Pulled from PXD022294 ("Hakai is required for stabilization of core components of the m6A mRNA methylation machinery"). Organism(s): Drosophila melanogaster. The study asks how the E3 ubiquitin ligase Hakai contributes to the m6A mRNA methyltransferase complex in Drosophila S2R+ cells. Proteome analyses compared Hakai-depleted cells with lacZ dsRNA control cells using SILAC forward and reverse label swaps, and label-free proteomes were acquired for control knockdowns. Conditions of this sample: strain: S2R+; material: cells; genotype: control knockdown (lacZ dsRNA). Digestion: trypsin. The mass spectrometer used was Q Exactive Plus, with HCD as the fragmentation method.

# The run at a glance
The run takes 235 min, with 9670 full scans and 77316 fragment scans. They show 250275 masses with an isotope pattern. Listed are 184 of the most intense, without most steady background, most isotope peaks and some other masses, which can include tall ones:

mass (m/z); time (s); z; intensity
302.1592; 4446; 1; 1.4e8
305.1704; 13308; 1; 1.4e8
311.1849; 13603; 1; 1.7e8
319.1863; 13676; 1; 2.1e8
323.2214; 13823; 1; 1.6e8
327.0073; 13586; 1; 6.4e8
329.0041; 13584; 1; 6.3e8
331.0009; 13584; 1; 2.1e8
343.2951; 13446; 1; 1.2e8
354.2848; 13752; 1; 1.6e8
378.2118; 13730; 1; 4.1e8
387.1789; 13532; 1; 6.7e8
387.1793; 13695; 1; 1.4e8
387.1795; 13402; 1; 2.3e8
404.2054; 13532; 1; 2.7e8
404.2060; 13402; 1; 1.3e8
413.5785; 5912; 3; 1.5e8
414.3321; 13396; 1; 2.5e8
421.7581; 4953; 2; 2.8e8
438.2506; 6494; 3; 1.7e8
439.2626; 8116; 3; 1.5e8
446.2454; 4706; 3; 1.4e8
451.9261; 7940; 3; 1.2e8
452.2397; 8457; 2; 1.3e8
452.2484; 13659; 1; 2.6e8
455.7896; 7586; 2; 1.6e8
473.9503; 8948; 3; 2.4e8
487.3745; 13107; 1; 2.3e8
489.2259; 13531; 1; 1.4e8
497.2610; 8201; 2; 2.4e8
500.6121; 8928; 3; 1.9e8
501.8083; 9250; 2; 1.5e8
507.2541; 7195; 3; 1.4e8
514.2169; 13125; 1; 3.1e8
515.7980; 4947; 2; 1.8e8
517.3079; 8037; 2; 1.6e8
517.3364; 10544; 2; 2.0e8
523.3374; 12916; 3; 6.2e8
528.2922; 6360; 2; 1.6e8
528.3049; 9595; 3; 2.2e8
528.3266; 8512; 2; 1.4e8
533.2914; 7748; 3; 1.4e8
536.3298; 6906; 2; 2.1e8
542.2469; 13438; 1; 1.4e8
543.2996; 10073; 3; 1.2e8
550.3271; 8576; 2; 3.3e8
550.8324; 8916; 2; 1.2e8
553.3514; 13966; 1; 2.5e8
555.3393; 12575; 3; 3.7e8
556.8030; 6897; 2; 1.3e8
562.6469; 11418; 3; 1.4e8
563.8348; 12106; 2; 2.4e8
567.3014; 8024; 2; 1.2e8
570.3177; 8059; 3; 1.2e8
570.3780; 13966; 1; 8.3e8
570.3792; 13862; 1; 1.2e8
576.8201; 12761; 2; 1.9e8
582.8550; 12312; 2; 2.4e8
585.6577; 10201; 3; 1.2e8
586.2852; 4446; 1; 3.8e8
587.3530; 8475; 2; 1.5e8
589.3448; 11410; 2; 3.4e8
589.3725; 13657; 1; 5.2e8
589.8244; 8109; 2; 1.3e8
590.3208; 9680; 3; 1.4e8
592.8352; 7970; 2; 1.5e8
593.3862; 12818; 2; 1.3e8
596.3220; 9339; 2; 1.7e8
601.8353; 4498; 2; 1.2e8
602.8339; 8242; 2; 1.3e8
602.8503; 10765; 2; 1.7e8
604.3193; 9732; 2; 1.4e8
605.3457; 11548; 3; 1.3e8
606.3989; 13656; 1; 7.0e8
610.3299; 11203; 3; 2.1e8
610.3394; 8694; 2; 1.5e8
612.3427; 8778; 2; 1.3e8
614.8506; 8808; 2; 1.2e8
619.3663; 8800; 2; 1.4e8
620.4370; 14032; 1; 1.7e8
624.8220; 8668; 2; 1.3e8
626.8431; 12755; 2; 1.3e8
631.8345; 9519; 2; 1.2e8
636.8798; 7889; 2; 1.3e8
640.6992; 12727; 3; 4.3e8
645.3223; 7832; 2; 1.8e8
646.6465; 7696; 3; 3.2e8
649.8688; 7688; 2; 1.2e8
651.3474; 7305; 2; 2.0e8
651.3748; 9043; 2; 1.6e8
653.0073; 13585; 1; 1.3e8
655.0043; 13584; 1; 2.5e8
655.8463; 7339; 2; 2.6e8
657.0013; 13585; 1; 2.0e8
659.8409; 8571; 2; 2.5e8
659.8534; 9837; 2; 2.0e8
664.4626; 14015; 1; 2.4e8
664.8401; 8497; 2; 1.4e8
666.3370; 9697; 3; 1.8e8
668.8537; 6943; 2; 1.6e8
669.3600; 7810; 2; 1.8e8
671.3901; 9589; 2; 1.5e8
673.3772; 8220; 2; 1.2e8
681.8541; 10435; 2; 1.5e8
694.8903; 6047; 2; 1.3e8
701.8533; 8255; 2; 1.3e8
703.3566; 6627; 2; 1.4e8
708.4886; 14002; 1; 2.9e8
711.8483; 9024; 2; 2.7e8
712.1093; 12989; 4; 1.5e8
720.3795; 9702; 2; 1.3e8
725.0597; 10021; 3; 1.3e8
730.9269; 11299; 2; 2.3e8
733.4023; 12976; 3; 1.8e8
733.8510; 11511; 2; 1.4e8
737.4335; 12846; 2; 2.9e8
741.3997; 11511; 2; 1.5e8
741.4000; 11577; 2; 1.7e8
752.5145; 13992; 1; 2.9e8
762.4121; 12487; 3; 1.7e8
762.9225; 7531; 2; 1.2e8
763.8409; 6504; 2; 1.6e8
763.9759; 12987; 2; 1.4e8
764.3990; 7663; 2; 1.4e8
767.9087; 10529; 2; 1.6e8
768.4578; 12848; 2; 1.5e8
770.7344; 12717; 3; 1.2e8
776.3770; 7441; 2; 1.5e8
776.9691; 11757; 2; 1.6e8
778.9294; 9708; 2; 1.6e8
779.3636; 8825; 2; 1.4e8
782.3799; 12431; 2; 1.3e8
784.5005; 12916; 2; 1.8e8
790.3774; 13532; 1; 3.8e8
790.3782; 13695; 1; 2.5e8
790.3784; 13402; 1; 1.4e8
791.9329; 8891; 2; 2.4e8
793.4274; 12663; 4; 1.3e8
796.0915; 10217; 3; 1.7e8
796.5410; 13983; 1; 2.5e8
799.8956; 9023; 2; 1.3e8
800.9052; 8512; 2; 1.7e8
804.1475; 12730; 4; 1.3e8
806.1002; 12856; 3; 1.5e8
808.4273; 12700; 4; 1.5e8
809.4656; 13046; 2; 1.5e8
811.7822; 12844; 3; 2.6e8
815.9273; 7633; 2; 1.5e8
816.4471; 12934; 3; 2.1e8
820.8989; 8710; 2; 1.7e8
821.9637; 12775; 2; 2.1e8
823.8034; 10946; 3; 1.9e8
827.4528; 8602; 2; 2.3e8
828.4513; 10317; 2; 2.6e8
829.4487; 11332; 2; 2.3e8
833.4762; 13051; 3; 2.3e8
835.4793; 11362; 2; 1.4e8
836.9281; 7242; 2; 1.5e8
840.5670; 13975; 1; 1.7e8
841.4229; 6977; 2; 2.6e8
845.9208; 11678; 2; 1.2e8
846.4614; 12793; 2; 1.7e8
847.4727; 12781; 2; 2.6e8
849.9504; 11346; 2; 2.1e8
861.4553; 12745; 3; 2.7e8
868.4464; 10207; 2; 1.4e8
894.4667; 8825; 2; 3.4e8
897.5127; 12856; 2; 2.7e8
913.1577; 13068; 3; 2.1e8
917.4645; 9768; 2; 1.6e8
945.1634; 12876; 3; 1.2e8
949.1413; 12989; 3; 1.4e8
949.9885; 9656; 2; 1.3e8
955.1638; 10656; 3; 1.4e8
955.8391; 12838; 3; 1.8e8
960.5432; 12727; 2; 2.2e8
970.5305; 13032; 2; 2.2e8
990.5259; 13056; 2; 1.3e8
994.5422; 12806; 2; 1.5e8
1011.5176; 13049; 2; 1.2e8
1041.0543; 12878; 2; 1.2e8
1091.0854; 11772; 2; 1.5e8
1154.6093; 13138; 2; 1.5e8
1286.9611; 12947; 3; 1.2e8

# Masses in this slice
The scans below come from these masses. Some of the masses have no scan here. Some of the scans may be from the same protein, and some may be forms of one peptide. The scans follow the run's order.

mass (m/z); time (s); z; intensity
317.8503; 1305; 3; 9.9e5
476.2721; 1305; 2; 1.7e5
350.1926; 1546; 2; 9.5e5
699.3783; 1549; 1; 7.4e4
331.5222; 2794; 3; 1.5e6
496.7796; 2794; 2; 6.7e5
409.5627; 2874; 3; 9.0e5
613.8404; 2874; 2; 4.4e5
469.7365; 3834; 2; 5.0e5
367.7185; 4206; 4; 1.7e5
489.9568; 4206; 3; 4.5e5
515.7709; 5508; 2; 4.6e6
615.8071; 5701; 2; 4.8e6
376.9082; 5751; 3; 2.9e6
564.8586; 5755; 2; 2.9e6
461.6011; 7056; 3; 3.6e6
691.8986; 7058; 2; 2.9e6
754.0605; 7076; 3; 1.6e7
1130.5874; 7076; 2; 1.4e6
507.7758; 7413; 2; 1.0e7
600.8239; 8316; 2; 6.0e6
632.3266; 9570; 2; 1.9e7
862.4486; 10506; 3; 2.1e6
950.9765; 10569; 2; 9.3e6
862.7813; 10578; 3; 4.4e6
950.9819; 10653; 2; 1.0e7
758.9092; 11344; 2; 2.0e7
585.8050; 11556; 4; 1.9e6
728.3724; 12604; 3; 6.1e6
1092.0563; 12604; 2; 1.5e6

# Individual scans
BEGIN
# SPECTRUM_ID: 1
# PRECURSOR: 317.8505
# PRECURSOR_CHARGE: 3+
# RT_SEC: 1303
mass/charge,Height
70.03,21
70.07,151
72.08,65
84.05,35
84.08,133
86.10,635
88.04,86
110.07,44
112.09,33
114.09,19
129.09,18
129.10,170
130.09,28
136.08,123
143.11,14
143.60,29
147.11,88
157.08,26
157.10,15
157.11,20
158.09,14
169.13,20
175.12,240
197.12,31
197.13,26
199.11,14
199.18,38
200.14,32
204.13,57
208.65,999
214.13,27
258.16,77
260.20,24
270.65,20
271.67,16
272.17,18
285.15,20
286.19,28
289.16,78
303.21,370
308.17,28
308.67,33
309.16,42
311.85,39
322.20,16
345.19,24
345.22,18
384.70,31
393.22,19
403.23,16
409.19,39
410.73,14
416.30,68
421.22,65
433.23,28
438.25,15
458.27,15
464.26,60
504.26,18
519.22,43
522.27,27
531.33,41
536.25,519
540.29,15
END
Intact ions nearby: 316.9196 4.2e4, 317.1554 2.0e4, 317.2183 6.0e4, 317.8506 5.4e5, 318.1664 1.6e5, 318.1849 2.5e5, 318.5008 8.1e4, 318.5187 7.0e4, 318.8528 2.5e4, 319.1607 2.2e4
Hits:
- RTYDLKR, 99%
Fragment annotation: y(3)^2 (208.65) | immonium L/I (86.10) | b(4) (536.25) | y(2) (303.21) | y(1) (175.12) | immonium K-NH3 (84.08) | immonium Y (136.08) | immonium D (88.04) | b(2) (258.16) | y(3) (416.30) | b(3) (421.22) | b(4)-NH3 (519.22) | y(4) (531.33) | precursor-H2O^3 (311.85) | immonium R-NH3 (112.09) | y(3)-NH3^2 (200.14) | y(2)-NH3^2 (143.60) | y(2)-NH3 (286.19) | y(1)-H2O (157.11) | a(3) (393.22) | y(1)-NH3 (158.09)

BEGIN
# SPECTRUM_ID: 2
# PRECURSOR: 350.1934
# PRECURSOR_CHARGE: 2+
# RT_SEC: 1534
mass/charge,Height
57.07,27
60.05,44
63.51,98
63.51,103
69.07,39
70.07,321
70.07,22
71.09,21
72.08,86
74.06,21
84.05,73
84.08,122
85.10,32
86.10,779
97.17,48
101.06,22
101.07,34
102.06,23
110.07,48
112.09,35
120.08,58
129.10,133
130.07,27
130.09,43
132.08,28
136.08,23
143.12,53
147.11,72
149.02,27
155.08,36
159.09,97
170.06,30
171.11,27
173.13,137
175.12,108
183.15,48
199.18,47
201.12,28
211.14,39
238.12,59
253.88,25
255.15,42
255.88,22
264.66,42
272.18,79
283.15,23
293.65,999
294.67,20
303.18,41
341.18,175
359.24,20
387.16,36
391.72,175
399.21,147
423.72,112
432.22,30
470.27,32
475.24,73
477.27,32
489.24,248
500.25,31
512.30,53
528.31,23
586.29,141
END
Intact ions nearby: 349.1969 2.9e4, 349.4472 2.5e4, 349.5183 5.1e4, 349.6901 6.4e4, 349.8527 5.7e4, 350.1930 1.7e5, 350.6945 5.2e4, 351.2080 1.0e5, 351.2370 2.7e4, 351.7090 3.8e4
Hits:
- LPGEGAR, 95%
Fragment annotation: y(6)^2 (293.65) | immonium L/I (86.10) | immonium P (70.07) | y(5) (489.24) | y(6) (586.29) | y(1) (175.12) | immonium E-H2O (84.05) | a(2) (183.15) | y(3) (303.18) | b(2) (211.14) | internal PG (155.08) | immonium R-NH3 (112.09) | y(4) (432.22) | immonium E (102.06)

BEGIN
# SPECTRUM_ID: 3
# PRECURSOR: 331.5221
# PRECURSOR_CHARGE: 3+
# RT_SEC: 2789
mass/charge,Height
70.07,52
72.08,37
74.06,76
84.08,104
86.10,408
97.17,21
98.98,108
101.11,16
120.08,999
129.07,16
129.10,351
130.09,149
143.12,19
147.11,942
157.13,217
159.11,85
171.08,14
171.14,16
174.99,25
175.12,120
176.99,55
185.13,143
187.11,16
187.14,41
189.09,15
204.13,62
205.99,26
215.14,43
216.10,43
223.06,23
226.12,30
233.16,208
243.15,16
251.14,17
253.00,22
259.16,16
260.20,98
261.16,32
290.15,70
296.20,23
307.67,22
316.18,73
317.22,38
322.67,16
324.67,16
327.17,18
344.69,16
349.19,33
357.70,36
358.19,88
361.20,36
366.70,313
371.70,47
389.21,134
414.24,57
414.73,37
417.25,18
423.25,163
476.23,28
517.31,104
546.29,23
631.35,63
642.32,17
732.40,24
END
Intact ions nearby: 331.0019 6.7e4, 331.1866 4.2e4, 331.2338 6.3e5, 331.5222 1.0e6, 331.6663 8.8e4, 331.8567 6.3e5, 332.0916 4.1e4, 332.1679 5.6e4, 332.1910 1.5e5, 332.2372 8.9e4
Hits:
- FLTNKVDR, 99%
Fragment annotation: immonium F (120.08) | immonium L/I (86.10) | y(6)^2 (366.70) | a(2) (233.16) | y(7)^2 (423.25) | y(3) (389.21) | y(1) (175.12) | immonium K-NH3 (84.08) | y(4) (517.31) | y(6)-NH3^2 (358.19) | immonium T (74.06) | y(5)^2 (316.18) | y(2) (290.15) | y(5) (631.35) | y(7)-H2O^2 (414.24) | internal LT (215.14) | internal TN (216.10) | internal LT-CO (187.14) | immonium V (72.08) | y(7)-NH3^2 (414.73) | y(6)-H2O^2 (357.70) | b(2) (261.16) | y(6) (732.40) | y(5)-NH3^2 (307.67) | y(4)^2 (259.16) | immonium K (101.11) | internal NK (243.15)

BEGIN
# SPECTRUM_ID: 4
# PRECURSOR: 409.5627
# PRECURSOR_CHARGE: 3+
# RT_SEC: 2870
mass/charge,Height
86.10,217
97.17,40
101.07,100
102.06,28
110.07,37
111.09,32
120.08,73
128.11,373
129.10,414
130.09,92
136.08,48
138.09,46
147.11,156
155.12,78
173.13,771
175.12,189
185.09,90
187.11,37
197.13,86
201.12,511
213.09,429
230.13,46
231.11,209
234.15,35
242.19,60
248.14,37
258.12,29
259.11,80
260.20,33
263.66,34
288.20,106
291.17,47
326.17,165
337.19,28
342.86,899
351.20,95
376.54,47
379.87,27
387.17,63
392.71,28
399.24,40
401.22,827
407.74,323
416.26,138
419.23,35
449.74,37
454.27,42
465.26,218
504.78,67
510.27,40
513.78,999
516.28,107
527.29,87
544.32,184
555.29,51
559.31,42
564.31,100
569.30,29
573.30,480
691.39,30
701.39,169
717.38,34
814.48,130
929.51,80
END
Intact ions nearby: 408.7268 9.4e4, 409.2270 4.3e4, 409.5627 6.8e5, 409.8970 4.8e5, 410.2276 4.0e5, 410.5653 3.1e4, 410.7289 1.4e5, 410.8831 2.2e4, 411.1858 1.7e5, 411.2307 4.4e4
Hits:
- VTPDLKGPGAGSK, 99%
Fragment annotation: y(11)^2 (513.78) | y(11)^3 (342.86) | a(2) (173.13) | b(2) (201.12) | y(7) (573.30) | internal PD (213.09) | y(1)-H2O (129.10) | y(9)^2 (407.74) | y(10)^2 (465.26) | immonium L/I (86.10) | y(8) (701.39) | internal PDL (326.17) | y(1) (147.11) | y(9) (814.48) | y(6) (516.28) | y(12)^2 (564.31) | y(8)^2 (351.20) | y(1)-NH3 (130.09) | internal PD-CO (185.09) | y(10) (929.51) | y(11)-H2O^2 (504.78) | internal LK (242.19) | y(7)-H2O (555.29) | y(12)^3 (376.54) | y(3) (291.17) | internal PDLK (454.27) | y(5) (419.23) | y(2) (234.15)

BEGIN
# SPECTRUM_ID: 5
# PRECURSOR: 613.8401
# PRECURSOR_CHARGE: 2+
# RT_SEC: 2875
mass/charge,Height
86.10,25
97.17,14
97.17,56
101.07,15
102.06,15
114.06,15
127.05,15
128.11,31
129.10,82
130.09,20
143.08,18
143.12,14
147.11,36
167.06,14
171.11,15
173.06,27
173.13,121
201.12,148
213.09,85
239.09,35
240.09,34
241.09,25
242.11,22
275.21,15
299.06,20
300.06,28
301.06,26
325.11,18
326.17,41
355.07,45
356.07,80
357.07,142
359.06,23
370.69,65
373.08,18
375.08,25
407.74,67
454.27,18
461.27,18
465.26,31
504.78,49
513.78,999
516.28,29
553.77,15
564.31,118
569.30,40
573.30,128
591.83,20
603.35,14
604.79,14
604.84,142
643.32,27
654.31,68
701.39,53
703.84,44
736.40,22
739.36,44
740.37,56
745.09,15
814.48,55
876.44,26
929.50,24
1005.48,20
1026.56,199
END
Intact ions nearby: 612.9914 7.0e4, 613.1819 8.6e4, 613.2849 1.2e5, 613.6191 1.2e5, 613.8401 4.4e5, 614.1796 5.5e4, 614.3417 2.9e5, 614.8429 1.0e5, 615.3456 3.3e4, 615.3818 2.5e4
Same neutral mass as scan 4, at another charge and at about the same time. Shared peaks include scan 4's y(7), y(8), y(9), y(9)^2, y(10), y(10)^2, y(11)^2 and y(12)^2.
Hits:
- VTPDLKGPGAGSK, 99%
Fragment annotation: y(11)^2 (513.78) | y(11) (1026.56) | b(2) (201.12) | precursor-H2O^2 (604.84) | y(7) (573.30) | a(2) (173.13) | y(12)^2 (564.31) | internal PD (213.09) | y(1)-H2O (129.10) | y(9)^2 (407.74) | y(9) (814.48) | y(8) (701.39) | y(11)-H2O^2 (504.78) | internal PDL (326.17) | y(1) (147.11) | y(10)^2 (465.26) | y(6) (516.28) | immonium L/I (86.10) | y(10) (929.50) | y(1)-NH3 (130.09) | internal PDLK (454.27)
Probably co-isolated: GDSTAVSNTESDAAAADKK (3+, m/z 613.29): b(2) (173.06) | y(2) (275.21) | y(4) (461.27) | y(6) (603.35) | y(9) (876.44) | y(10) (1005.48)

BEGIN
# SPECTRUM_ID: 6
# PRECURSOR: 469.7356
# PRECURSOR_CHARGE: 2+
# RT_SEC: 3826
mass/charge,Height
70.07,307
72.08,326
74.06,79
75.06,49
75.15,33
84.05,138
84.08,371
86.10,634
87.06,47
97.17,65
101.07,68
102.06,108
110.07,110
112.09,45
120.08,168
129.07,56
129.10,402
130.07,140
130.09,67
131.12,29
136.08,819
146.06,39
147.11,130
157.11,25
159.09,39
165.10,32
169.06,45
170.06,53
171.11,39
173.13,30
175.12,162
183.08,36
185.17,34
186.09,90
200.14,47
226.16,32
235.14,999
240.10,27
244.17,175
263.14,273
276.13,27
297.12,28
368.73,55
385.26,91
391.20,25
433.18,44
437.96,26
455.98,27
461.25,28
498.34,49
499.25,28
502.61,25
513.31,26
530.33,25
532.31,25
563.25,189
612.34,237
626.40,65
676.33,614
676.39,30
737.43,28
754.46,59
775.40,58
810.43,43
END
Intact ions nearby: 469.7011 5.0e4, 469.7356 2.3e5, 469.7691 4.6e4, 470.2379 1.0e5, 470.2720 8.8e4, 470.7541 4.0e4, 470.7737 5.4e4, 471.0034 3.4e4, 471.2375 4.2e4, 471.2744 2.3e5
Hits:
- YVLGDM[Oxidation]PK, 99%
Fragment annotation: a(2) (235.14) | immonium Y (136.08) | immonium L/I (86.10) | y(6) (676.33) | y(1)-H2O (129.10) | immonium K-NH3 (84.08) | immonium V (72.08) | immonium P (70.07) | b(2) (263.14) | y(6)-CH4SO (612.34) | y(5) (563.25) | y(2) (244.17) | y(1) (147.11) | y(1)-NH3 (130.09) | y(7) (775.40) | internal LGDM[Oxidation] (433.18) | internal LG (171.11) | y(2)-H2O (226.16) | y(5)-CH4SO (499.25) | y(3) (391.20)

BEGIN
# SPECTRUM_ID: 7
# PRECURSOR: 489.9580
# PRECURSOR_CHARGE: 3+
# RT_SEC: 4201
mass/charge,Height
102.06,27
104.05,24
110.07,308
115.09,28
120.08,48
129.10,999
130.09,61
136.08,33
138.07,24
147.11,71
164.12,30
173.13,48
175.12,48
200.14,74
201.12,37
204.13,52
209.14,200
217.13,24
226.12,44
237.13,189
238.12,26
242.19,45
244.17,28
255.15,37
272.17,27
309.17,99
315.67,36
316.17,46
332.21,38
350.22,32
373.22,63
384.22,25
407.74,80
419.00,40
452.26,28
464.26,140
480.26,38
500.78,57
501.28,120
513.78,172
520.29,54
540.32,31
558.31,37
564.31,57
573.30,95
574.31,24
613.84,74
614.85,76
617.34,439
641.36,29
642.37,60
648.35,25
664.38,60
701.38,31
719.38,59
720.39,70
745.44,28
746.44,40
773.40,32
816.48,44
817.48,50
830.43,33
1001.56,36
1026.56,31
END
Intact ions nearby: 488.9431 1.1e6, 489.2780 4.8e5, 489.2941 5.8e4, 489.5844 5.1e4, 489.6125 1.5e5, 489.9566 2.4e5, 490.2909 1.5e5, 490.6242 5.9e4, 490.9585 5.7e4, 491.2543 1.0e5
Compared with scan 4, the neutral mass is about 241.19 Da heavier. Shared peaks include that scan's y(1), y(7), y(9)^2, y(11)^2 and y(12)^2.
Hits:
- LKVTPDLKGPGAGSK, 90%
Fragment annotation: y(1)-H2O (129.10) | y(11)^2 (513.78) | y(7) (573.30) | y(9)^2 (407.74) | y(13)^2 (613.84) | y(1) (147.11) | y(1)-NH3 (130.09) | y(12)^2 (564.31) | b(2) (242.19) | y(11) (1026.56) | y(14)^3 (452.26)
Probably co-isolated: HVLNPSAKPFTPR (3+, m/z 488.61): y(1) (175.12) | b(2) (237.13) | y(2) (272.17) | b(3) (350.22) | y(3) (373.22) | b(4) (464.26) | y(4) (520.29) | y(5) (617.34) | b(6) (648.35) | b(7) (719.38) | y(6) (745.44) | y(7) (816.48)

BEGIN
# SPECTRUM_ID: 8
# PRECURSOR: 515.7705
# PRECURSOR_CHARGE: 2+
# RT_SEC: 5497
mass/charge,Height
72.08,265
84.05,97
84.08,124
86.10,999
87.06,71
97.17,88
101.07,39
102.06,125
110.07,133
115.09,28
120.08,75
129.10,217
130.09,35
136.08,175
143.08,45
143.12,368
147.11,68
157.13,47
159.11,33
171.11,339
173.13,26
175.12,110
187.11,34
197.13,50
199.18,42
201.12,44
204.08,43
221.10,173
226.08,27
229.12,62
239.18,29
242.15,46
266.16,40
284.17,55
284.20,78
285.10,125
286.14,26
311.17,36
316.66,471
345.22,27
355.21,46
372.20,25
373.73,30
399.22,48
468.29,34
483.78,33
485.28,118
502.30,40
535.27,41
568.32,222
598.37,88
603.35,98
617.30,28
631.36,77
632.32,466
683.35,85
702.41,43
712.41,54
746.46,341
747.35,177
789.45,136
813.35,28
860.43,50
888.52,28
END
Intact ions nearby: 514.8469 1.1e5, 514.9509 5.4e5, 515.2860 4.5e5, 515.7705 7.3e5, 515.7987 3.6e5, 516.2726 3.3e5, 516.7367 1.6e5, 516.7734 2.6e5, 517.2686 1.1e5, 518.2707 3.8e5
Hits:
- GLLDPAAM[Oxidation]AR, 99%
Fragment annotation: immonium L/I (86.10) | y(6)^2 (316.66) | y(6) (632.32) | a(2) (143.12) | b(2) (171.11) | y(6)-CH4SO (568.32) | y(7) (747.35) | y(1) (175.12) | y(7)-CH4SO (683.35) | b(3) (284.20) | internal LD (229.12) | y(8) (860.43) | b(4) (399.22) | internal AA (143.08) | internal LD-CO (201.12) | y(5) (535.27) | internal AA-CO (115.09)
Probably co-isolated: RQSILNEAYLAHK (3+, m/z 514.95): y(1) (147.11) | y(2) (284.17) | y(3) (355.21) | b(3) (372.20) | y(4) (468.29) | b(4) (485.28) | b(5) (598.37) | y(5) (631.36) | b(6) (712.41)

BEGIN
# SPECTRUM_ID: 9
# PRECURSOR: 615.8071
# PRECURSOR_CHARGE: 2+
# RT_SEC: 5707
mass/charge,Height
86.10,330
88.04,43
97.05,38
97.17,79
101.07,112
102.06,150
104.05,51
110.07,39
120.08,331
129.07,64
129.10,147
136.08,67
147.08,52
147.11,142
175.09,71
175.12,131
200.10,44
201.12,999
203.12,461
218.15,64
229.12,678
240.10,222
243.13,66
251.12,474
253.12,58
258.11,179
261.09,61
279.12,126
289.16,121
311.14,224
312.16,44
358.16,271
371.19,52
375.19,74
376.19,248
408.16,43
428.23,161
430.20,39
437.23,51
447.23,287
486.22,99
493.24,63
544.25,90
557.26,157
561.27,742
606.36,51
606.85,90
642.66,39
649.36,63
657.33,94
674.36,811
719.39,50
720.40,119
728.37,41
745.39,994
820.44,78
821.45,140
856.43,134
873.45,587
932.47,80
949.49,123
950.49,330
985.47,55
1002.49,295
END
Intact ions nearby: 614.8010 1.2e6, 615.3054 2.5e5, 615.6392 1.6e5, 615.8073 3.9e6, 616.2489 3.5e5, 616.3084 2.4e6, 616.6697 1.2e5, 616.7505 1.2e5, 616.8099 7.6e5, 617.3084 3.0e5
Hits:
- DLEQALNASNR, 99%
Fragment annotation: a(2) (201.12) | y(7) (745.39) | y(6) (674.36) | y(5) (561.27) | b(2) (229.12) | y(8) (873.45) | immonium L/I (86.10) | y(9) (1002.49) | y(4) (447.23) | b(3) (358.16) | y(3) (376.19) | internal EQ-H2O (240.10) | internal EQ (258.11) | y(8)-H2O^2 (428.23) | b(5) (557.26) | immonium E (102.06) | y(8)-NH3 (856.43) | y(1) (175.12) | y(2) (289.16) | immonium Q (101.07) | b(4) (486.22) | y(6)-NH3 (657.33) | y(5)-NH3 (544.25) | internal LE (243.13) | y(9)-NH3^2 (493.24) | y(9)-NH3 (985.47) | internal LEQ (371.19) | y(8)^2 (437.23) | internal QA (200.10) | a(1) (88.04) | y(7)-NH3 (728.37) | y(4)-NH3 (430.20)

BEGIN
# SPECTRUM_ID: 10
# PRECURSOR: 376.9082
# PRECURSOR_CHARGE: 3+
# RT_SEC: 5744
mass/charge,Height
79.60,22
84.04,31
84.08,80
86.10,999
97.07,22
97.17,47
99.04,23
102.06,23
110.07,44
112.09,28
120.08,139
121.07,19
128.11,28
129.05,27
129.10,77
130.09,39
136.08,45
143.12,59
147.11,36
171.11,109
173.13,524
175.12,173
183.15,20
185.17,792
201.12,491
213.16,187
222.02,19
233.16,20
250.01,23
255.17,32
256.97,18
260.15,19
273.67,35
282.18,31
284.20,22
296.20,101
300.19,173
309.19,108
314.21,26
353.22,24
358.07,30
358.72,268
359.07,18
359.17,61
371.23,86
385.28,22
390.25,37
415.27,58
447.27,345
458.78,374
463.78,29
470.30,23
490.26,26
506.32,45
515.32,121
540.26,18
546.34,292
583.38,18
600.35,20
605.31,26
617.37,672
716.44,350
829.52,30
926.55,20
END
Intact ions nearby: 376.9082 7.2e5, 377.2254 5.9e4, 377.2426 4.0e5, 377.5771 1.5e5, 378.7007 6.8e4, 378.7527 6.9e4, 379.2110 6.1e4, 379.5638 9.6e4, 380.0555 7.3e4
Hits:
- VLSLVAVGSKR, 99%
Fragment annotation: immonium L/I (86.10) | a(2) (185.17) | y(6) (617.37) | internal LS-CO (173.13) | internal LS (201.12) | y(9)^2 (458.78) | y(7) (716.44) | y(4) (447.27) | y(5) (546.34) | y(7)^2 (358.72) | b(2) (213.16) | b(3) (300.19) | y(1) (175.12) | y(10)^2 (515.32) | internal VA (171.11) | y(6)^2 (309.19) | internal LSL-H2O (296.20) | internal SLVA (371.23) | immonium K-NH3 (84.08) | internal VA-CO (143.12) | y(8)^2 (415.27) | y(10)-H2O^2 (506.32) | y(3) (390.25) | y(5)^2 (273.67) | b(3)-H2O (282.18) | y(8) (829.52) | immonium R-NH3 (112.09) | internal LSL (314.21) | internal LVA (284.20) | y(6)-NH3 (600.35) | b(6) (583.38)

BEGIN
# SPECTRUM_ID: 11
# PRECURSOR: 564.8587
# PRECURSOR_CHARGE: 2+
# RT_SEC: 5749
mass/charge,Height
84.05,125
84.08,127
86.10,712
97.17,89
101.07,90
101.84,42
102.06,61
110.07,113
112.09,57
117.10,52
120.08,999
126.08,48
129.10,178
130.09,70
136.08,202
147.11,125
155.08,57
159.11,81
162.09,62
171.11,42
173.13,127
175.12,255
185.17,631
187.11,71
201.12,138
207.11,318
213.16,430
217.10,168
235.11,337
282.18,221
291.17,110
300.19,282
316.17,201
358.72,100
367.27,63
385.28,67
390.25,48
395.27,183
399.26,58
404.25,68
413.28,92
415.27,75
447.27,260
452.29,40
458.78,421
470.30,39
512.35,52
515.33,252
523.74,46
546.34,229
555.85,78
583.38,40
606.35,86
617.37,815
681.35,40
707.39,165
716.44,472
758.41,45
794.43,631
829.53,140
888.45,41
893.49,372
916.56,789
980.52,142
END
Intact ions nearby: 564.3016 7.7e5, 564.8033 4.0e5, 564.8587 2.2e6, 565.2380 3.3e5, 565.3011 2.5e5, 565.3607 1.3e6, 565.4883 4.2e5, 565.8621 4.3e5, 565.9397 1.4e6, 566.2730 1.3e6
Same neutral mass as scan 10, in a different charge state and at about the same time. The peaks in common include that scan's y(5), y(6), y(7), y(7)^2, y(8), y(8)^2, y(9)^2 and y(10)^2.
Hits:
- VLSLVAVGSKR, 99%
Fragment annotation: y(6) (617.37) | y(9) (916.56) | immonium L/I (86.10) | a(2) (185.17) | y(7) (716.44) | b(2) (213.16) | y(9)^2 (458.78) | b(3) (300.19) | y(4) (447.27) | y(1) (175.12) | y(10)^2 (515.33) | y(5) (546.34) | b(3)-H2O (282.18) | b(4)-H2O (395.27) | y(8) (829.53) | internal LS (201.12) | immonium K-NH3 (84.08) | internal LS-CO (173.13) | y(7)^2 (358.72) | b(4) (413.28) | precursor-H2O^2 (555.85) | y(8)^2 (415.27) | a(4) (385.28) | immonium R-NH3 (112.09) | b(5) (512.35) | y(3) (390.25) | internal VA (171.11) | b(6) (583.38)

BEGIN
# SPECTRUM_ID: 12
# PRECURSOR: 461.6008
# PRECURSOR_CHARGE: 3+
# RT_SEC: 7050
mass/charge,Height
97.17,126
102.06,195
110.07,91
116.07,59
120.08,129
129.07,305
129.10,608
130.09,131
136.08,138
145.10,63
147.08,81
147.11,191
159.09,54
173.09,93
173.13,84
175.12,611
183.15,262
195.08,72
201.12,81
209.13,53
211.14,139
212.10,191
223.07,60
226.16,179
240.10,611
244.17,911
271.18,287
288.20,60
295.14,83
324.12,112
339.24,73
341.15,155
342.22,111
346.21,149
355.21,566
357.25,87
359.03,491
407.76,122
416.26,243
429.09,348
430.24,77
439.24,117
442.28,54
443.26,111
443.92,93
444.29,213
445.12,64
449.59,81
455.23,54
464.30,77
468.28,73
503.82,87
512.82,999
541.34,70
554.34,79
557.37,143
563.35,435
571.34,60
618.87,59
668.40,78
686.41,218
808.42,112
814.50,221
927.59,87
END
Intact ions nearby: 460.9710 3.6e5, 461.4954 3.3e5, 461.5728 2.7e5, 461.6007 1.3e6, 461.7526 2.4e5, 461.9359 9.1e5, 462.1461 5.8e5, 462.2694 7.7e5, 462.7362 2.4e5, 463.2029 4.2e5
Hits:
- EQTPLKELSLPK, 99%
Fragment annotation: y(9)^2 (512.82) | y(2) (244.17) | b(2)-H2O (240.10) | y(1)-H2O (129.10) | y(10)^2 (563.35) | internal PL-CO (183.15) | y(7) (814.50) | y(6) (686.41) | y(4) (444.29) | a(1) (102.06) | y(1) (147.11) | y(2)-H2O (226.16) | b(3)-H2O (341.15) | y(5) (557.37) | internal PL (211.14) | y(1)-NH3 (130.09) | y(7)^2 (407.76) | b(7)-H2O (808.42) | y(9)^3 (342.22) | y(3) (357.25) | y(8) (927.59) | y(9)-H2O^2 (503.82) | internal LS-CO (173.13) | internal LS (201.12) | y(10)-H2O^2 (554.34) | y(6)-H2O (668.40) | y(8)^2 (464.30) | internal PLKE (468.28) | y(3)-H2O (339.24) | y(11)-NH3^2 (618.87)

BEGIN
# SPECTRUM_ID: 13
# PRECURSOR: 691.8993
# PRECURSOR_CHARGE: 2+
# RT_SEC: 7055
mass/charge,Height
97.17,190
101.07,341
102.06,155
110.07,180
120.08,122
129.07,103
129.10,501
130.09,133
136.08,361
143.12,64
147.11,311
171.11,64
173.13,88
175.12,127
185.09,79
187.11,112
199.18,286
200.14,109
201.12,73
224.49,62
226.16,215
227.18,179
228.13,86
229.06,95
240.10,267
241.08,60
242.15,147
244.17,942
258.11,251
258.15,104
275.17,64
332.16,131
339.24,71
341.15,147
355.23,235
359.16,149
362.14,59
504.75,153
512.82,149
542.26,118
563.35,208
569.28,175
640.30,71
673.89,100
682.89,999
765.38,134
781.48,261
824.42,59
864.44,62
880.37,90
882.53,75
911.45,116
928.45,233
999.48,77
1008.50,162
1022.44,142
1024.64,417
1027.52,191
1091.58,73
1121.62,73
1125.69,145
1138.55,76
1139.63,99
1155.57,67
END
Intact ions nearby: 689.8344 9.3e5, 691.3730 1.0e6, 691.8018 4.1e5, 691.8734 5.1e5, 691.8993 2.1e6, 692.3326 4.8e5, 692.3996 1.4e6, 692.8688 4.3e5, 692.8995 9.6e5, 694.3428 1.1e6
Same neutral mass as scan 12, in a different charge state and at about the same time. Recurring here: that scan's y(1), y(2), y(9)^2 and y(10)^2.
Hits:
- EQTPLKELSLPK, 90%
Fragment annotation: precursor-H2O^2 (682.89) | y(2) (244.17) | y(1)-H2O (129.10) | y(9) (1024.64) | immonium Q (101.07) | y(1) (147.11) | b(2)-H2O (240.10) | b(2) (258.11) | y(2)-H2O (226.16) | y(10)^2 (563.35) | a(1) (102.06) | b(3) (359.16) | y(9)^2 (512.82) | b(3)-H2O (341.15) | y(10) (1125.69) | y(1)-NH3 (130.09) | internal KE (258.15) | b(10) (1139.63) | internal LS-CO (173.13) | b(10)-H2O (1121.62) | internal LS (201.12) | y(3)-H2O (339.24) | b(2)-NH3 (241.08)

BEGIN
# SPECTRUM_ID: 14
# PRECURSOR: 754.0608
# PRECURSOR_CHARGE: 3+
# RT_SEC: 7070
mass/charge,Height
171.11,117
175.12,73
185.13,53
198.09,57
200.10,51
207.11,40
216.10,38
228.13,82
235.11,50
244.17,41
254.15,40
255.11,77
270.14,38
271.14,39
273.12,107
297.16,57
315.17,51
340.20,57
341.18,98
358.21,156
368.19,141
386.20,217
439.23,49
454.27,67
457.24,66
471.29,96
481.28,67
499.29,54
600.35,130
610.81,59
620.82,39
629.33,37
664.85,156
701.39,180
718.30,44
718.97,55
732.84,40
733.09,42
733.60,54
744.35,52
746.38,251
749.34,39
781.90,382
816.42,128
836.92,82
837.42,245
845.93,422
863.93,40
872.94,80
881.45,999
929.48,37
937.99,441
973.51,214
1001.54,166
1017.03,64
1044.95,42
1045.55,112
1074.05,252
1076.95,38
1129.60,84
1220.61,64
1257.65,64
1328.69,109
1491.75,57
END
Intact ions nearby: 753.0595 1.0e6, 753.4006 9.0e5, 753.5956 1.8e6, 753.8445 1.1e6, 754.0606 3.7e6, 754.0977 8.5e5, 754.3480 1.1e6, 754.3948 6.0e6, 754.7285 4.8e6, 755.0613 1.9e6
Hits:
- LGGSALAQAYAQQGKDTPNLTR, 99%
Fragment annotation: y(16)^2 (881.45) | y(17)^2 (937.99) | y(15)^2 (845.93) | y(14)^2 (781.90) | y(21)^2 (1074.05) | y(13)^2 (746.38) | y(15)-NH3^2 (837.42) | b(5) (386.20) | y(18)^2 (973.51) | y(6) (701.39) | y(9) (1001.54) | a(5) (358.21) | y(12)^2 (664.85) | b(5)-H2O (368.19) | y(5) (600.35) | y(7) (816.42) | b(2) (171.11) | y(20)^2 (1045.55) | y(12) (1328.69) | internal GGSA (273.12) | a(6) (471.29) | y(10) (1129.60) | y(15)-H2O^2 (836.92) | b(3) (228.13) | y(16)-NH3^2 (872.94) | y(1) (175.12) | b(6)-H2O (481.28) | y(19)^2 (1017.03) | y(11) (1257.65) | b(4)-H2O (297.16) | internal GSA-H2O (198.09) | y(13) (1491.75) | b(6) (499.29) | internal AL (185.13) | b(4) (315.17) | internal AQ (200.10) | internal AY (235.11) | internal AY-CO (207.11) | internal AQA (271.14) | y(11)-NH3^2 (620.82) | internal GSA (216.10) | y(17)-NH3^2 (929.48) | y(11)^2 (629.33)

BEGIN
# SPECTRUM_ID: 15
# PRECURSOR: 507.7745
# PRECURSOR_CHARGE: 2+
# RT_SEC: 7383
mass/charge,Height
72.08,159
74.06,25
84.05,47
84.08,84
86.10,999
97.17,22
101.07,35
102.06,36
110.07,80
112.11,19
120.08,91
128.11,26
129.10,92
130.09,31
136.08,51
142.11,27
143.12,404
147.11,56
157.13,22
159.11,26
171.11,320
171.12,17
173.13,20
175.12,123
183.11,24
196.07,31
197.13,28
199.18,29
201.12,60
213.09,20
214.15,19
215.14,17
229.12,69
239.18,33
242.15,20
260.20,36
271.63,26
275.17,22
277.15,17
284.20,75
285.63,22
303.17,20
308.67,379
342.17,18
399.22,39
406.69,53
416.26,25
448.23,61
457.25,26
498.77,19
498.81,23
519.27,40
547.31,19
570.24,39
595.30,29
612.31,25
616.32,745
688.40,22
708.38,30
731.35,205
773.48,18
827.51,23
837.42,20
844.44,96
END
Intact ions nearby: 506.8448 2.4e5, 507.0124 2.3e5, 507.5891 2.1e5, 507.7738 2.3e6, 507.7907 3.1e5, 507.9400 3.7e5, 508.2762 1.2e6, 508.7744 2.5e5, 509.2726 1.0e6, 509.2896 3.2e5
Relative to scan 8, this peptide measures about 15.99 Da lighter. The peaks in common include scan 8's b(2), b(3), b(4) and y(1). Moved by the same mass, divided by the ion's charge: that scan's y(5) to 519.27, y(6) to 616.32, y(6)^2 to 308.67, y(7) to 731.35, y(8) to 844.44.
Hits:
- GLLDPAAMAR, 99%
Fragment annotation: immonium L/I (86.10) | y(6) (616.32) | a(2) (143.12) | y(6)^2 (308.67) | b(2) (171.11) | y(7) (731.35) | y(1) (175.12) | y(8) (844.44) | b(3) (284.20) | internal LD (229.12) | y(4) (448.23) | internal LD-CO (201.12) | y(5) (519.27) | b(4) (399.22) | internal DP (213.09) | precursor-H2O^2 (498.77)

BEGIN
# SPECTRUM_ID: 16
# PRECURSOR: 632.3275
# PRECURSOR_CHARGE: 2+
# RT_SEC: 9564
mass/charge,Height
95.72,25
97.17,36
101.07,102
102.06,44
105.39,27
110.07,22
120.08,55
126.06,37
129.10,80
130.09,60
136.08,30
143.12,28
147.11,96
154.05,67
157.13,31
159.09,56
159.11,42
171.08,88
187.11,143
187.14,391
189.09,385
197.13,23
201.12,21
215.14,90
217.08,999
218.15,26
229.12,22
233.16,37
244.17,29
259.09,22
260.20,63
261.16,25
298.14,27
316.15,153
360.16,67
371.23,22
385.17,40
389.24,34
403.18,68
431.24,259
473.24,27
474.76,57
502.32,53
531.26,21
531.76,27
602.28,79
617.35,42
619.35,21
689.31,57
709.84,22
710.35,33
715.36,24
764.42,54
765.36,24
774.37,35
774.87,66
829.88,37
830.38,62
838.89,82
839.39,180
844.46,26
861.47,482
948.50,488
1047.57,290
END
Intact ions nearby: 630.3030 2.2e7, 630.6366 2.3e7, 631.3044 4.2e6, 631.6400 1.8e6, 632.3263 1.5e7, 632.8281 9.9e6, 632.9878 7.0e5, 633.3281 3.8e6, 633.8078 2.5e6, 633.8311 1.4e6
Hits:
- SEVSPFDLELK, 99%
Fragment annotation: b(2) (217.08) | y(8) (948.50) | y(7) (861.47) | a(2) (189.09) | y(9) (1047.57) | y(7)^2 (431.24) | b(3) (316.15) | internal VS (187.11) | y(1) (147.11) | y(1)-H2O (129.10) | internal PFDLE (602.28) | b(4) (403.18) | internal PFD (360.16) | y(2) (260.20) | y(1)-NH3 (130.09) | y(8)^2 (474.76) | immonium F (120.08) | y(6) (764.42) | y(4) (502.32) | immonium E (102.06) | internal VS-CO (159.11) | y(5) (617.35) | b(4)-H2O (385.17) | y(3) (389.24) | internal PFDL (473.24) | b(3)-H2O (298.14) | internal PFDLEL (715.36) | internal EV (229.12) | y(3)-H2O (371.23) | internal EV-CO (201.12)

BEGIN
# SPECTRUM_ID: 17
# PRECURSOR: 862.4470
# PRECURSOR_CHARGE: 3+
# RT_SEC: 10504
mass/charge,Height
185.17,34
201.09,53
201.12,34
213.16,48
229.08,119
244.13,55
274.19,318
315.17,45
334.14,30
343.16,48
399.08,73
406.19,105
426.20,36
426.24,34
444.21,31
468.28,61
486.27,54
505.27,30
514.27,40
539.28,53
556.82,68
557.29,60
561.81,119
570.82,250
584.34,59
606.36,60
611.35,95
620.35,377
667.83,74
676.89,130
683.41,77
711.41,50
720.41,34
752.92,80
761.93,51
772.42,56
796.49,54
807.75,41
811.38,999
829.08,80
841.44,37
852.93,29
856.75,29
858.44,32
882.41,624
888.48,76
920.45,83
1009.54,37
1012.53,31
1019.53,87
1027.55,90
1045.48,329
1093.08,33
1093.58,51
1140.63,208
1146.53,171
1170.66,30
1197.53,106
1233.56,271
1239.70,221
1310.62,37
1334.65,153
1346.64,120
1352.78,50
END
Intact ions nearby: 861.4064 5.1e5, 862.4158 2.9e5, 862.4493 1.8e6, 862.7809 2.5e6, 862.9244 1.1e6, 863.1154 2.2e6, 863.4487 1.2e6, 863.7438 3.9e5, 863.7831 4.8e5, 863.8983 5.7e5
Hits:
- VGGETIKSPGTLVISTYAPC[Nethylmaleimide]PDVR, 99%
Fragment annotation: y(6) (811.38) | y(7) (882.41) | b(13)^2 (620.35) | y(8) (1045.48) | y(2) (274.19) | y(10) (1233.56) | b(12)^2 (570.82) | b(13) (1239.70) | b(12) (1140.63) | y(9) (1146.53) | b(14)^2 (676.89) | y(11) (1346.64) | b(12)-H2O^2 (561.81) | y(6)^2 (406.19) | b(13)-H2O^2 (611.35) | b(11) (1027.55) | internal PGTLV (468.28) | b(6) (557.29) | b(8) (772.42) | y(4) (486.27) | b(6)-H2O (539.28) | b(16)-H2O^2 (761.93) | b(14) (1352.78) | b(15)-H2O^2 (711.41) | internal LV (213.16) | b(4) (343.16) | a(4) (315.17) | b(11)^2 (514.27) | b(11)-H2O (1009.54) | b(5)-H2O (426.20) | internal IS (201.12) | b(9)-H2O^2 (426.24) | internal LV-CO (185.17) | b(15)^2 (720.41) | b(5) (444.21) | b(11)-H2O^2 (505.27)

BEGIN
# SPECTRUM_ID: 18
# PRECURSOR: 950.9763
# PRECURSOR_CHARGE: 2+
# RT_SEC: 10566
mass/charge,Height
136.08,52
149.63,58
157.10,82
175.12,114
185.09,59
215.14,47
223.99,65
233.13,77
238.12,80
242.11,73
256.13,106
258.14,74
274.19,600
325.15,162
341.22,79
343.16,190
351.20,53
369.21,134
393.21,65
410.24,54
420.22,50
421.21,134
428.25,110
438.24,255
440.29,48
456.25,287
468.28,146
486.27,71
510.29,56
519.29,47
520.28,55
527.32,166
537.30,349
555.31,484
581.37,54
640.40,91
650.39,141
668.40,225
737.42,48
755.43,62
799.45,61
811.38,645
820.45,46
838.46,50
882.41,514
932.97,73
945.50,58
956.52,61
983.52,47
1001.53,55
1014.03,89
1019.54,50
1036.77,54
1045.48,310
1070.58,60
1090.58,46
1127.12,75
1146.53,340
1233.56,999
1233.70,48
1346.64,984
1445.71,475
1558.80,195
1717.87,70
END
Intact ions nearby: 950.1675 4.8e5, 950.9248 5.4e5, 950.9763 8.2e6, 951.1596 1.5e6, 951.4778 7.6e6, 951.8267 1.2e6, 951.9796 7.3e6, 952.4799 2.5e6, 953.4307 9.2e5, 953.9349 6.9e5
Against scan 17, this peptide measures about 684.38 Da lighter. Recurring here: scan 17's y(2), y(4), y(6), y(7), y(8), y(9), y(10) and y(11). Moved by the same mass: that scan's b(11) to 343.16 (b(4) here), b(12) to 456.25 (b(5) here), b(13) to 555.31 (b(6) here), b(14) to 668.40 (b(7) here).
Hits:
- SPGTLVISTYAPC[Nethylmaleimide]PDVR, 99%
Fragment annotation: y(10) (1233.56) | y(11) (1346.64) | y(6) (811.38) | y(2) (274.19) | y(7) (882.41) | b(6) (555.31) | y(12) (1445.71) | b(6)-H2O (537.30) | y(9) (1146.53) | y(8) (1045.48) | b(5) (456.25) | b(5)-H2O (438.24) | b(7) (668.40) | y(13) (1558.80) | b(4) (343.16) | a(6) (527.32) | b(4)-H2O (325.15) | internal PGTLV (468.28) | b(7)-H2O (650.39) | internal PGTL (369.21) | y(1) (175.12) | a(5) (428.25) | internal PGT (256.13) | a(7) (640.40) | a(2) (157.10) | internal PGT-H2O (238.12) | b(3) (242.11) | y(4) (486.27) | b(8) (755.43) | b(2) (185.09) | b(10)-H2O (1001.53) | internal PGTLVI (581.37) | immonium Y (136.08) | b(9)-H2O (838.46) | b(10) (1019.54) | b(8)-H2O (737.42) | internal TL (215.14) | b(11) (1090.58)

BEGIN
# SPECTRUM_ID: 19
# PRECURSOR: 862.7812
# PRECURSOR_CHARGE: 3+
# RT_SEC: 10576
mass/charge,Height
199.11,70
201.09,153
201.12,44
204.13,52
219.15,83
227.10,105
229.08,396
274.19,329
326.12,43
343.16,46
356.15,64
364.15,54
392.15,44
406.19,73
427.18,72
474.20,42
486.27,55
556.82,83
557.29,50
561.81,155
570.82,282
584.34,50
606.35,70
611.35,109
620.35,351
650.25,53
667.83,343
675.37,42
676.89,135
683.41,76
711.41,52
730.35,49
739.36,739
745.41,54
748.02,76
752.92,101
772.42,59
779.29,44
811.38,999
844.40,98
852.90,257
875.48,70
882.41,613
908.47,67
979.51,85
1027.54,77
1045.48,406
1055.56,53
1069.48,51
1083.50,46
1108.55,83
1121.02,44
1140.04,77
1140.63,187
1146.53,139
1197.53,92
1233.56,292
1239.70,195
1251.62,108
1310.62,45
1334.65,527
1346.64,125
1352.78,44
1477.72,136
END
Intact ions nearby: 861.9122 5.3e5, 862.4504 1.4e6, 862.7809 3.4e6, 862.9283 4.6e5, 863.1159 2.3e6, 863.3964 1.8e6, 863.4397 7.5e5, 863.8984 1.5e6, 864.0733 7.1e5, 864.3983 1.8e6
Hits:
- VGGETIKSPGTLVISTYAPC[Nethylmaleimide]PDVR at M+1, 99%
Fragment annotation: y(6) (811.38) | y(7) (882.41) | y(8) (1045.48) | b(13)^2 (620.35) | y(2) (274.19) | y(10) (1233.56) | b(12)^2 (570.82) | b(13) (1239.70) | b(12) (1140.63) | b(12)-H2O^2 (561.81) | y(9) (1146.53) | b(14)^2 (676.89) | y(11) (1346.64) | b(13)-H2O^2 (611.35) | b(11) (1027.54) | y(6)^2 (406.19) | b(8) (772.42) | y(4) (486.27) | b(15)-H2O^2 (711.41) | b(6) (557.29) | b(4) (343.16) | b(14) (1352.78) | internal IS (201.12) | internal PC[Nethylmaleimide] (326.12)

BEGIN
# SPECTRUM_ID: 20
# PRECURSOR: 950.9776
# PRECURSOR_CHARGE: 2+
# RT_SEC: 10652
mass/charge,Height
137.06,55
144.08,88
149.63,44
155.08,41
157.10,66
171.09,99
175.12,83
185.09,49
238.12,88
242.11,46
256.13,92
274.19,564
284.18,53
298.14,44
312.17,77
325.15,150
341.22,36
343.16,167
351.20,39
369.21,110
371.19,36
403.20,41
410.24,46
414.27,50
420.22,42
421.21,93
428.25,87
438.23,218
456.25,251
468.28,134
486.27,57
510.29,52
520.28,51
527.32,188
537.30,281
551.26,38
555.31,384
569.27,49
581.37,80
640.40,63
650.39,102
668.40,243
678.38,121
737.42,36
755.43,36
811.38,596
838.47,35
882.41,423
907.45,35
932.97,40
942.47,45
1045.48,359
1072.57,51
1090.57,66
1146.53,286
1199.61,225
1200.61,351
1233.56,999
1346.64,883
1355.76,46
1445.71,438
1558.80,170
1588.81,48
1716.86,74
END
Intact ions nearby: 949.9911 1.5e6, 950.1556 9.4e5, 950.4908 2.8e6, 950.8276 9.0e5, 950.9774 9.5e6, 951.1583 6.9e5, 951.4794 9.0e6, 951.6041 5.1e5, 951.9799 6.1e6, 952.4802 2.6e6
The same precursor as scan 18. The peaks in common include scan 18's y(6), y(7), y(8), y(9), y(10), y(11), y(12) and y(13).
Hits:
- SPGTLVISTYAPC[Nethylmaleimide]PDVR, 99%
Fragment annotation: y(10) (1233.56) | y(11) (1346.64) | y(6) (811.38) | y(2) (274.19) | y(12) (1445.71) | y(7) (882.41) | b(6) (555.31) | y(8) (1045.48) | y(9) (1146.53) | b(6)-H2O (537.30) | b(5) (456.25) | b(7) (668.40) | b(5)-H2O (438.23) | a(6) (527.32) | y(13) (1558.80) | b(4) (343.16) | b(4)-H2O (325.15) | internal PGTLV (468.28) | internal PGTL (369.21) | b(7)-H2O (650.39) | internal PGT (256.13) | internal PGT-H2O (238.12) | a(5) (428.25) | y(1) (175.12) | internal PGTLVI (581.37) | y(15) (1716.86) | a(2) (157.10) | b(11) (1090.57) | a(7) (640.40) | y(4) (486.27) | b(11)-H2O (1072.57) | b(2) (185.09) | b(3) (242.11) | internal PG (155.08) | b(8) (755.43) | b(8)-H2O (737.42) | y(16)^2 (907.45) | b(9)-H2O (838.47)

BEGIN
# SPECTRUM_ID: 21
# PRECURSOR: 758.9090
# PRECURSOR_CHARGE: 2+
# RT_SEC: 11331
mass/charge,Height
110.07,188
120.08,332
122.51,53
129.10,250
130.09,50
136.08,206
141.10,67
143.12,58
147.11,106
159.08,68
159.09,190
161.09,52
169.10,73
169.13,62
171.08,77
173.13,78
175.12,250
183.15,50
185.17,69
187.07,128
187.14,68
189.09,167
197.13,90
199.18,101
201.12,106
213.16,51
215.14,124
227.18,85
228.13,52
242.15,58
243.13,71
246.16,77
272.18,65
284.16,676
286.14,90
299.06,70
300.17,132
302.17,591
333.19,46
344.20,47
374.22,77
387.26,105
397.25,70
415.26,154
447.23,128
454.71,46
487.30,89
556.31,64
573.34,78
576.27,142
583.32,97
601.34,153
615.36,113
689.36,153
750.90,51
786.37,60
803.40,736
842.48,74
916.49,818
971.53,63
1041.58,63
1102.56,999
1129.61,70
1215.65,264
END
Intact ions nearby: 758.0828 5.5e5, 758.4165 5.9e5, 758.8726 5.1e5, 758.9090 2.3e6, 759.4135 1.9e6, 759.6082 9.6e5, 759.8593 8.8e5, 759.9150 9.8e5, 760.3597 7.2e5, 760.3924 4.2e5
Hits:
- TSLLWINLENSAR, 99%
Fragment annotation: y(9) (1102.56) | y(8) (916.49) | y(7) (803.40) | b(3)-H2O (284.16) | b(3) (302.17) | y(10) (1215.65) | y(1) (175.12) | immonium W (159.09) | b(2) (189.09) | b(4) (415.26) | b(5) (601.34) | y(6) (689.36) | y(5) (576.27) | internal LW (300.17) | y(4) (447.23) | internal LE-CO (215.14) | internal SL (201.12) | a(4) (387.26) | internal LL-CO (199.18) | b(5)-H2O (583.32) | internal LL (227.18) | internal SL-CO (173.13) | a(5) (573.34) | b(2)-H2O (171.08) | y(2) (246.16) | internal LE (243.13) | b(4)-H2O (397.25) | internal SA (159.08) | internal LW-CO (272.18) | y(7)-NH3 (786.37) | internal IN (228.13) | a(2) (161.09) | y(3) (333.19)

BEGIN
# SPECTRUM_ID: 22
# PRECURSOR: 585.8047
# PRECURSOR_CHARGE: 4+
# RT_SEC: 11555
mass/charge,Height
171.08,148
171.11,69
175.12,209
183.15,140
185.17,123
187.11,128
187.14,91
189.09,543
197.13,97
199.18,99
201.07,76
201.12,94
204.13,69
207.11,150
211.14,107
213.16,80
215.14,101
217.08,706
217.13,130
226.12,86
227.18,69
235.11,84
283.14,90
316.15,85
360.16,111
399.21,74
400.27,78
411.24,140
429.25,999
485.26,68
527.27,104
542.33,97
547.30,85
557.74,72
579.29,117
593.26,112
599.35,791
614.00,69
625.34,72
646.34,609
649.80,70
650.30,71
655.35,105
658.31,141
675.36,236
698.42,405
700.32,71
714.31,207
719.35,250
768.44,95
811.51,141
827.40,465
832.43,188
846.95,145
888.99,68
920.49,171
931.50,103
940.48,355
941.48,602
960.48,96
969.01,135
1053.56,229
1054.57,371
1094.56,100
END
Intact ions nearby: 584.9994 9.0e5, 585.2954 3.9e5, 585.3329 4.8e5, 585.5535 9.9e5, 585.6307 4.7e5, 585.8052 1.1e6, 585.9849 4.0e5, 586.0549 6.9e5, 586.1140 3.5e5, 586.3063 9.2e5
Hits:
- SEVSPFDLELKYVLGDM[Oxidation]PKR at M+1, 99%
Fragment annotation: b(2) (217.08) | y(16)^3 (646.34) | a(2) (189.09) | y(6) (719.35) | y(17)^3 (675.36) | y(1) (175.12) | y(7) (832.43) | y(15)^2 (920.49) | y(14)^2 (846.95) | y(16)^2 (969.01) | internal PFD (360.16) | y(6)-CH4SO (655.35) | y(8) (931.50) | y(9) (1094.56) | y(7)-CH4SO (768.44) | y(4) (547.30) | b(3) (316.15) | y(3) (400.27) | y(15)^3 (614.00)

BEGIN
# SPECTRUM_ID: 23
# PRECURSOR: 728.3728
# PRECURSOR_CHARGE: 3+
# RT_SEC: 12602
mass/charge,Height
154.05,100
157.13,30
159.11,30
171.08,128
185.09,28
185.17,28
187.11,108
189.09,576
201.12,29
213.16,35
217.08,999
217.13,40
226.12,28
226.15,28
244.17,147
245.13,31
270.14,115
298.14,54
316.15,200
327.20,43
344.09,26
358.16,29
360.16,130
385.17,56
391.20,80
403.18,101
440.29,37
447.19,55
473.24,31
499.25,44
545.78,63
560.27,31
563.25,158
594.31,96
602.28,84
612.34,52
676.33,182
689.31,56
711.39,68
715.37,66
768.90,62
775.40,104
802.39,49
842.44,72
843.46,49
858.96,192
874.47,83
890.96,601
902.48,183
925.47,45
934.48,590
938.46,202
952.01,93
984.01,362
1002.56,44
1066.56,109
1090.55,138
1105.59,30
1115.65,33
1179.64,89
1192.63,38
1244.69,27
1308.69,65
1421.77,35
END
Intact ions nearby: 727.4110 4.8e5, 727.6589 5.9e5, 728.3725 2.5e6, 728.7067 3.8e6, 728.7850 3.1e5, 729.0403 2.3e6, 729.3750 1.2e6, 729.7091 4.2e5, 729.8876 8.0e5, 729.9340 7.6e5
Relative to scan 6, this peptide measures about 1244.64 Da heavier. Shared peaks include scan 6's y(2), y(3), y(5), y(6) and y(7).
Hits:
- SEVSPFDLELKYVLGDM[Oxidation]PK, 99%
Fragment annotation: b(2) (217.08) | y(15)^2 (890.96) | y(16)^2 (934.48) | a(2) (189.09) | y(17)^2 (984.01) | y(8) (938.46) | b(3) (316.15) | y(15)-CH4SO^2 (858.96) | y(16)-CH4SO^2 (902.48) | y(6) (676.33) | y(5) (563.25) | y(2) (244.17) | internal PFD (360.16) | y(9) (1066.56) | internal VS (187.11) | y(7) (775.40) | b(4) (403.18) | y(17)-CH4SO^2 (952.01) | y(10) (1179.64) | internal PFDLE (602.28) | y(8)-CH4SO (874.47) | y(3) (391.20) | y(14)^2 (842.44) | y(12)^2 (711.39) | internal PFDLEL (715.37) | y(11) (1308.69) | y(13)^2 (768.90) | b(4)-H2O (385.17) | internal SPFD (447.19) | b(3)-H2O (298.14) | y(6)-CH4SO (612.34) | y(16)-H2O^2 (925.47) | y(5)-CH4SO (499.25) | y(9)-CH4SO (1002.56) | y(3)-CH4SO (327.20) | internal PF-CO (217.13) | y(12) (1421.77) | internal VL (213.16) | y(10)-CH4SO (1115.65) | internal PFDL (473.24) | internal PF (245.13) | internal VS-CO (159.11) | internal DLE (358.16) | internal SP (185.09) | y(2)-H2O (226.15) | internal VL-CO (185.17) | y(11)-CH4SO (1244.69)

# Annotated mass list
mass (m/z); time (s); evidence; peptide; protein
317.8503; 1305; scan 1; RTYDLKR; Pfas
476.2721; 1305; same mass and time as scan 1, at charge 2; RTYDLKR; Pfas
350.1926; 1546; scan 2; LPGEGAR; Pfas
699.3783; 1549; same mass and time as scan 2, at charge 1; LPGEGAR; Pfas
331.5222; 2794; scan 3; FLTNKVDR; Pfas
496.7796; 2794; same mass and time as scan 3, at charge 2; FLTNKVDR; Pfas
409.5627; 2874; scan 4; VTPDLKGPGAGSK; Pfas
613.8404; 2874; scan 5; VTPDLKGPGAGSK; Pfas
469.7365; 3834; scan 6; YVLGDM[Oxidation]PK; Pfas
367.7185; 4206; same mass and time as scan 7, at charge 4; LKVTPDLKGPGAGSK; Pfas
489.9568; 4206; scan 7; LKVTPDLKGPGAGSK; Pfas
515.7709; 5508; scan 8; GLLDPAAM[Oxidation]AR; Pfas
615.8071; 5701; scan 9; DLEQALNASNR; Pfas
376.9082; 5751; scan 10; VLSLVAVGSKR; Pfas
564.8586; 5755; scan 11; VLSLVAVGSKR; Pfas
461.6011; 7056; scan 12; EQTPLKELSLPK; Pfas
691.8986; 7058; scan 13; EQTPLKELSLPK; Pfas
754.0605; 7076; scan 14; LGGSALAQAYAQQGKDTPNLTR; Pfas
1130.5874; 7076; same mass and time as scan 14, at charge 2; LGGSALAQAYAQQGKDTPNLTR; Pfas
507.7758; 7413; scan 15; GLLDPAAMAR; Pfas
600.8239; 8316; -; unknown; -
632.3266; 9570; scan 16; SEVSPFDLELK; Pfas
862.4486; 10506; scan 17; VGGETIKSPGTLVISTYAPC[Nethylmaleimide]PDVR; Pfas
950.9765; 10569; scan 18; SPGTLVISTYAPC[Nethylmaleimide]PDVR; Pfas
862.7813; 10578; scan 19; VGGETIKSPGTLVISTYAPC[Nethylmaleimide]PDVR at M+1; Pfas
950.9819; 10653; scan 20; SPGTLVISTYAPC[Nethylmaleimide]PDVR; Pfas
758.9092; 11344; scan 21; TSLLWINLENSAR; Pfas
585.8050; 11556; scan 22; SEVSPFDLELKYVLGDM[Oxidation]PKR at M+1; Pfas
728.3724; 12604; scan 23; SEVSPFDLELKYVLGDM[Oxidation]PK; Pfas
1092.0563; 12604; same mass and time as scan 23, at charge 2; SEVSPFDLELKYVLGDM[Oxidation]PK; Pfas

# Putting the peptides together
- Scans 1, 2, 3, 4, 5, 6, 7, 8, 9, 10, 11, 12, 13, 14, 15, 16, 17, 18, 19, 20, 21, 22 and 23: 17 peptides of Phosphoribosylformylglycinamidine synthase (Pfas, P35421). These scans cover residues 617-665, 676-694, 740-749, 782-788 and 820-893 of its 1354 residues.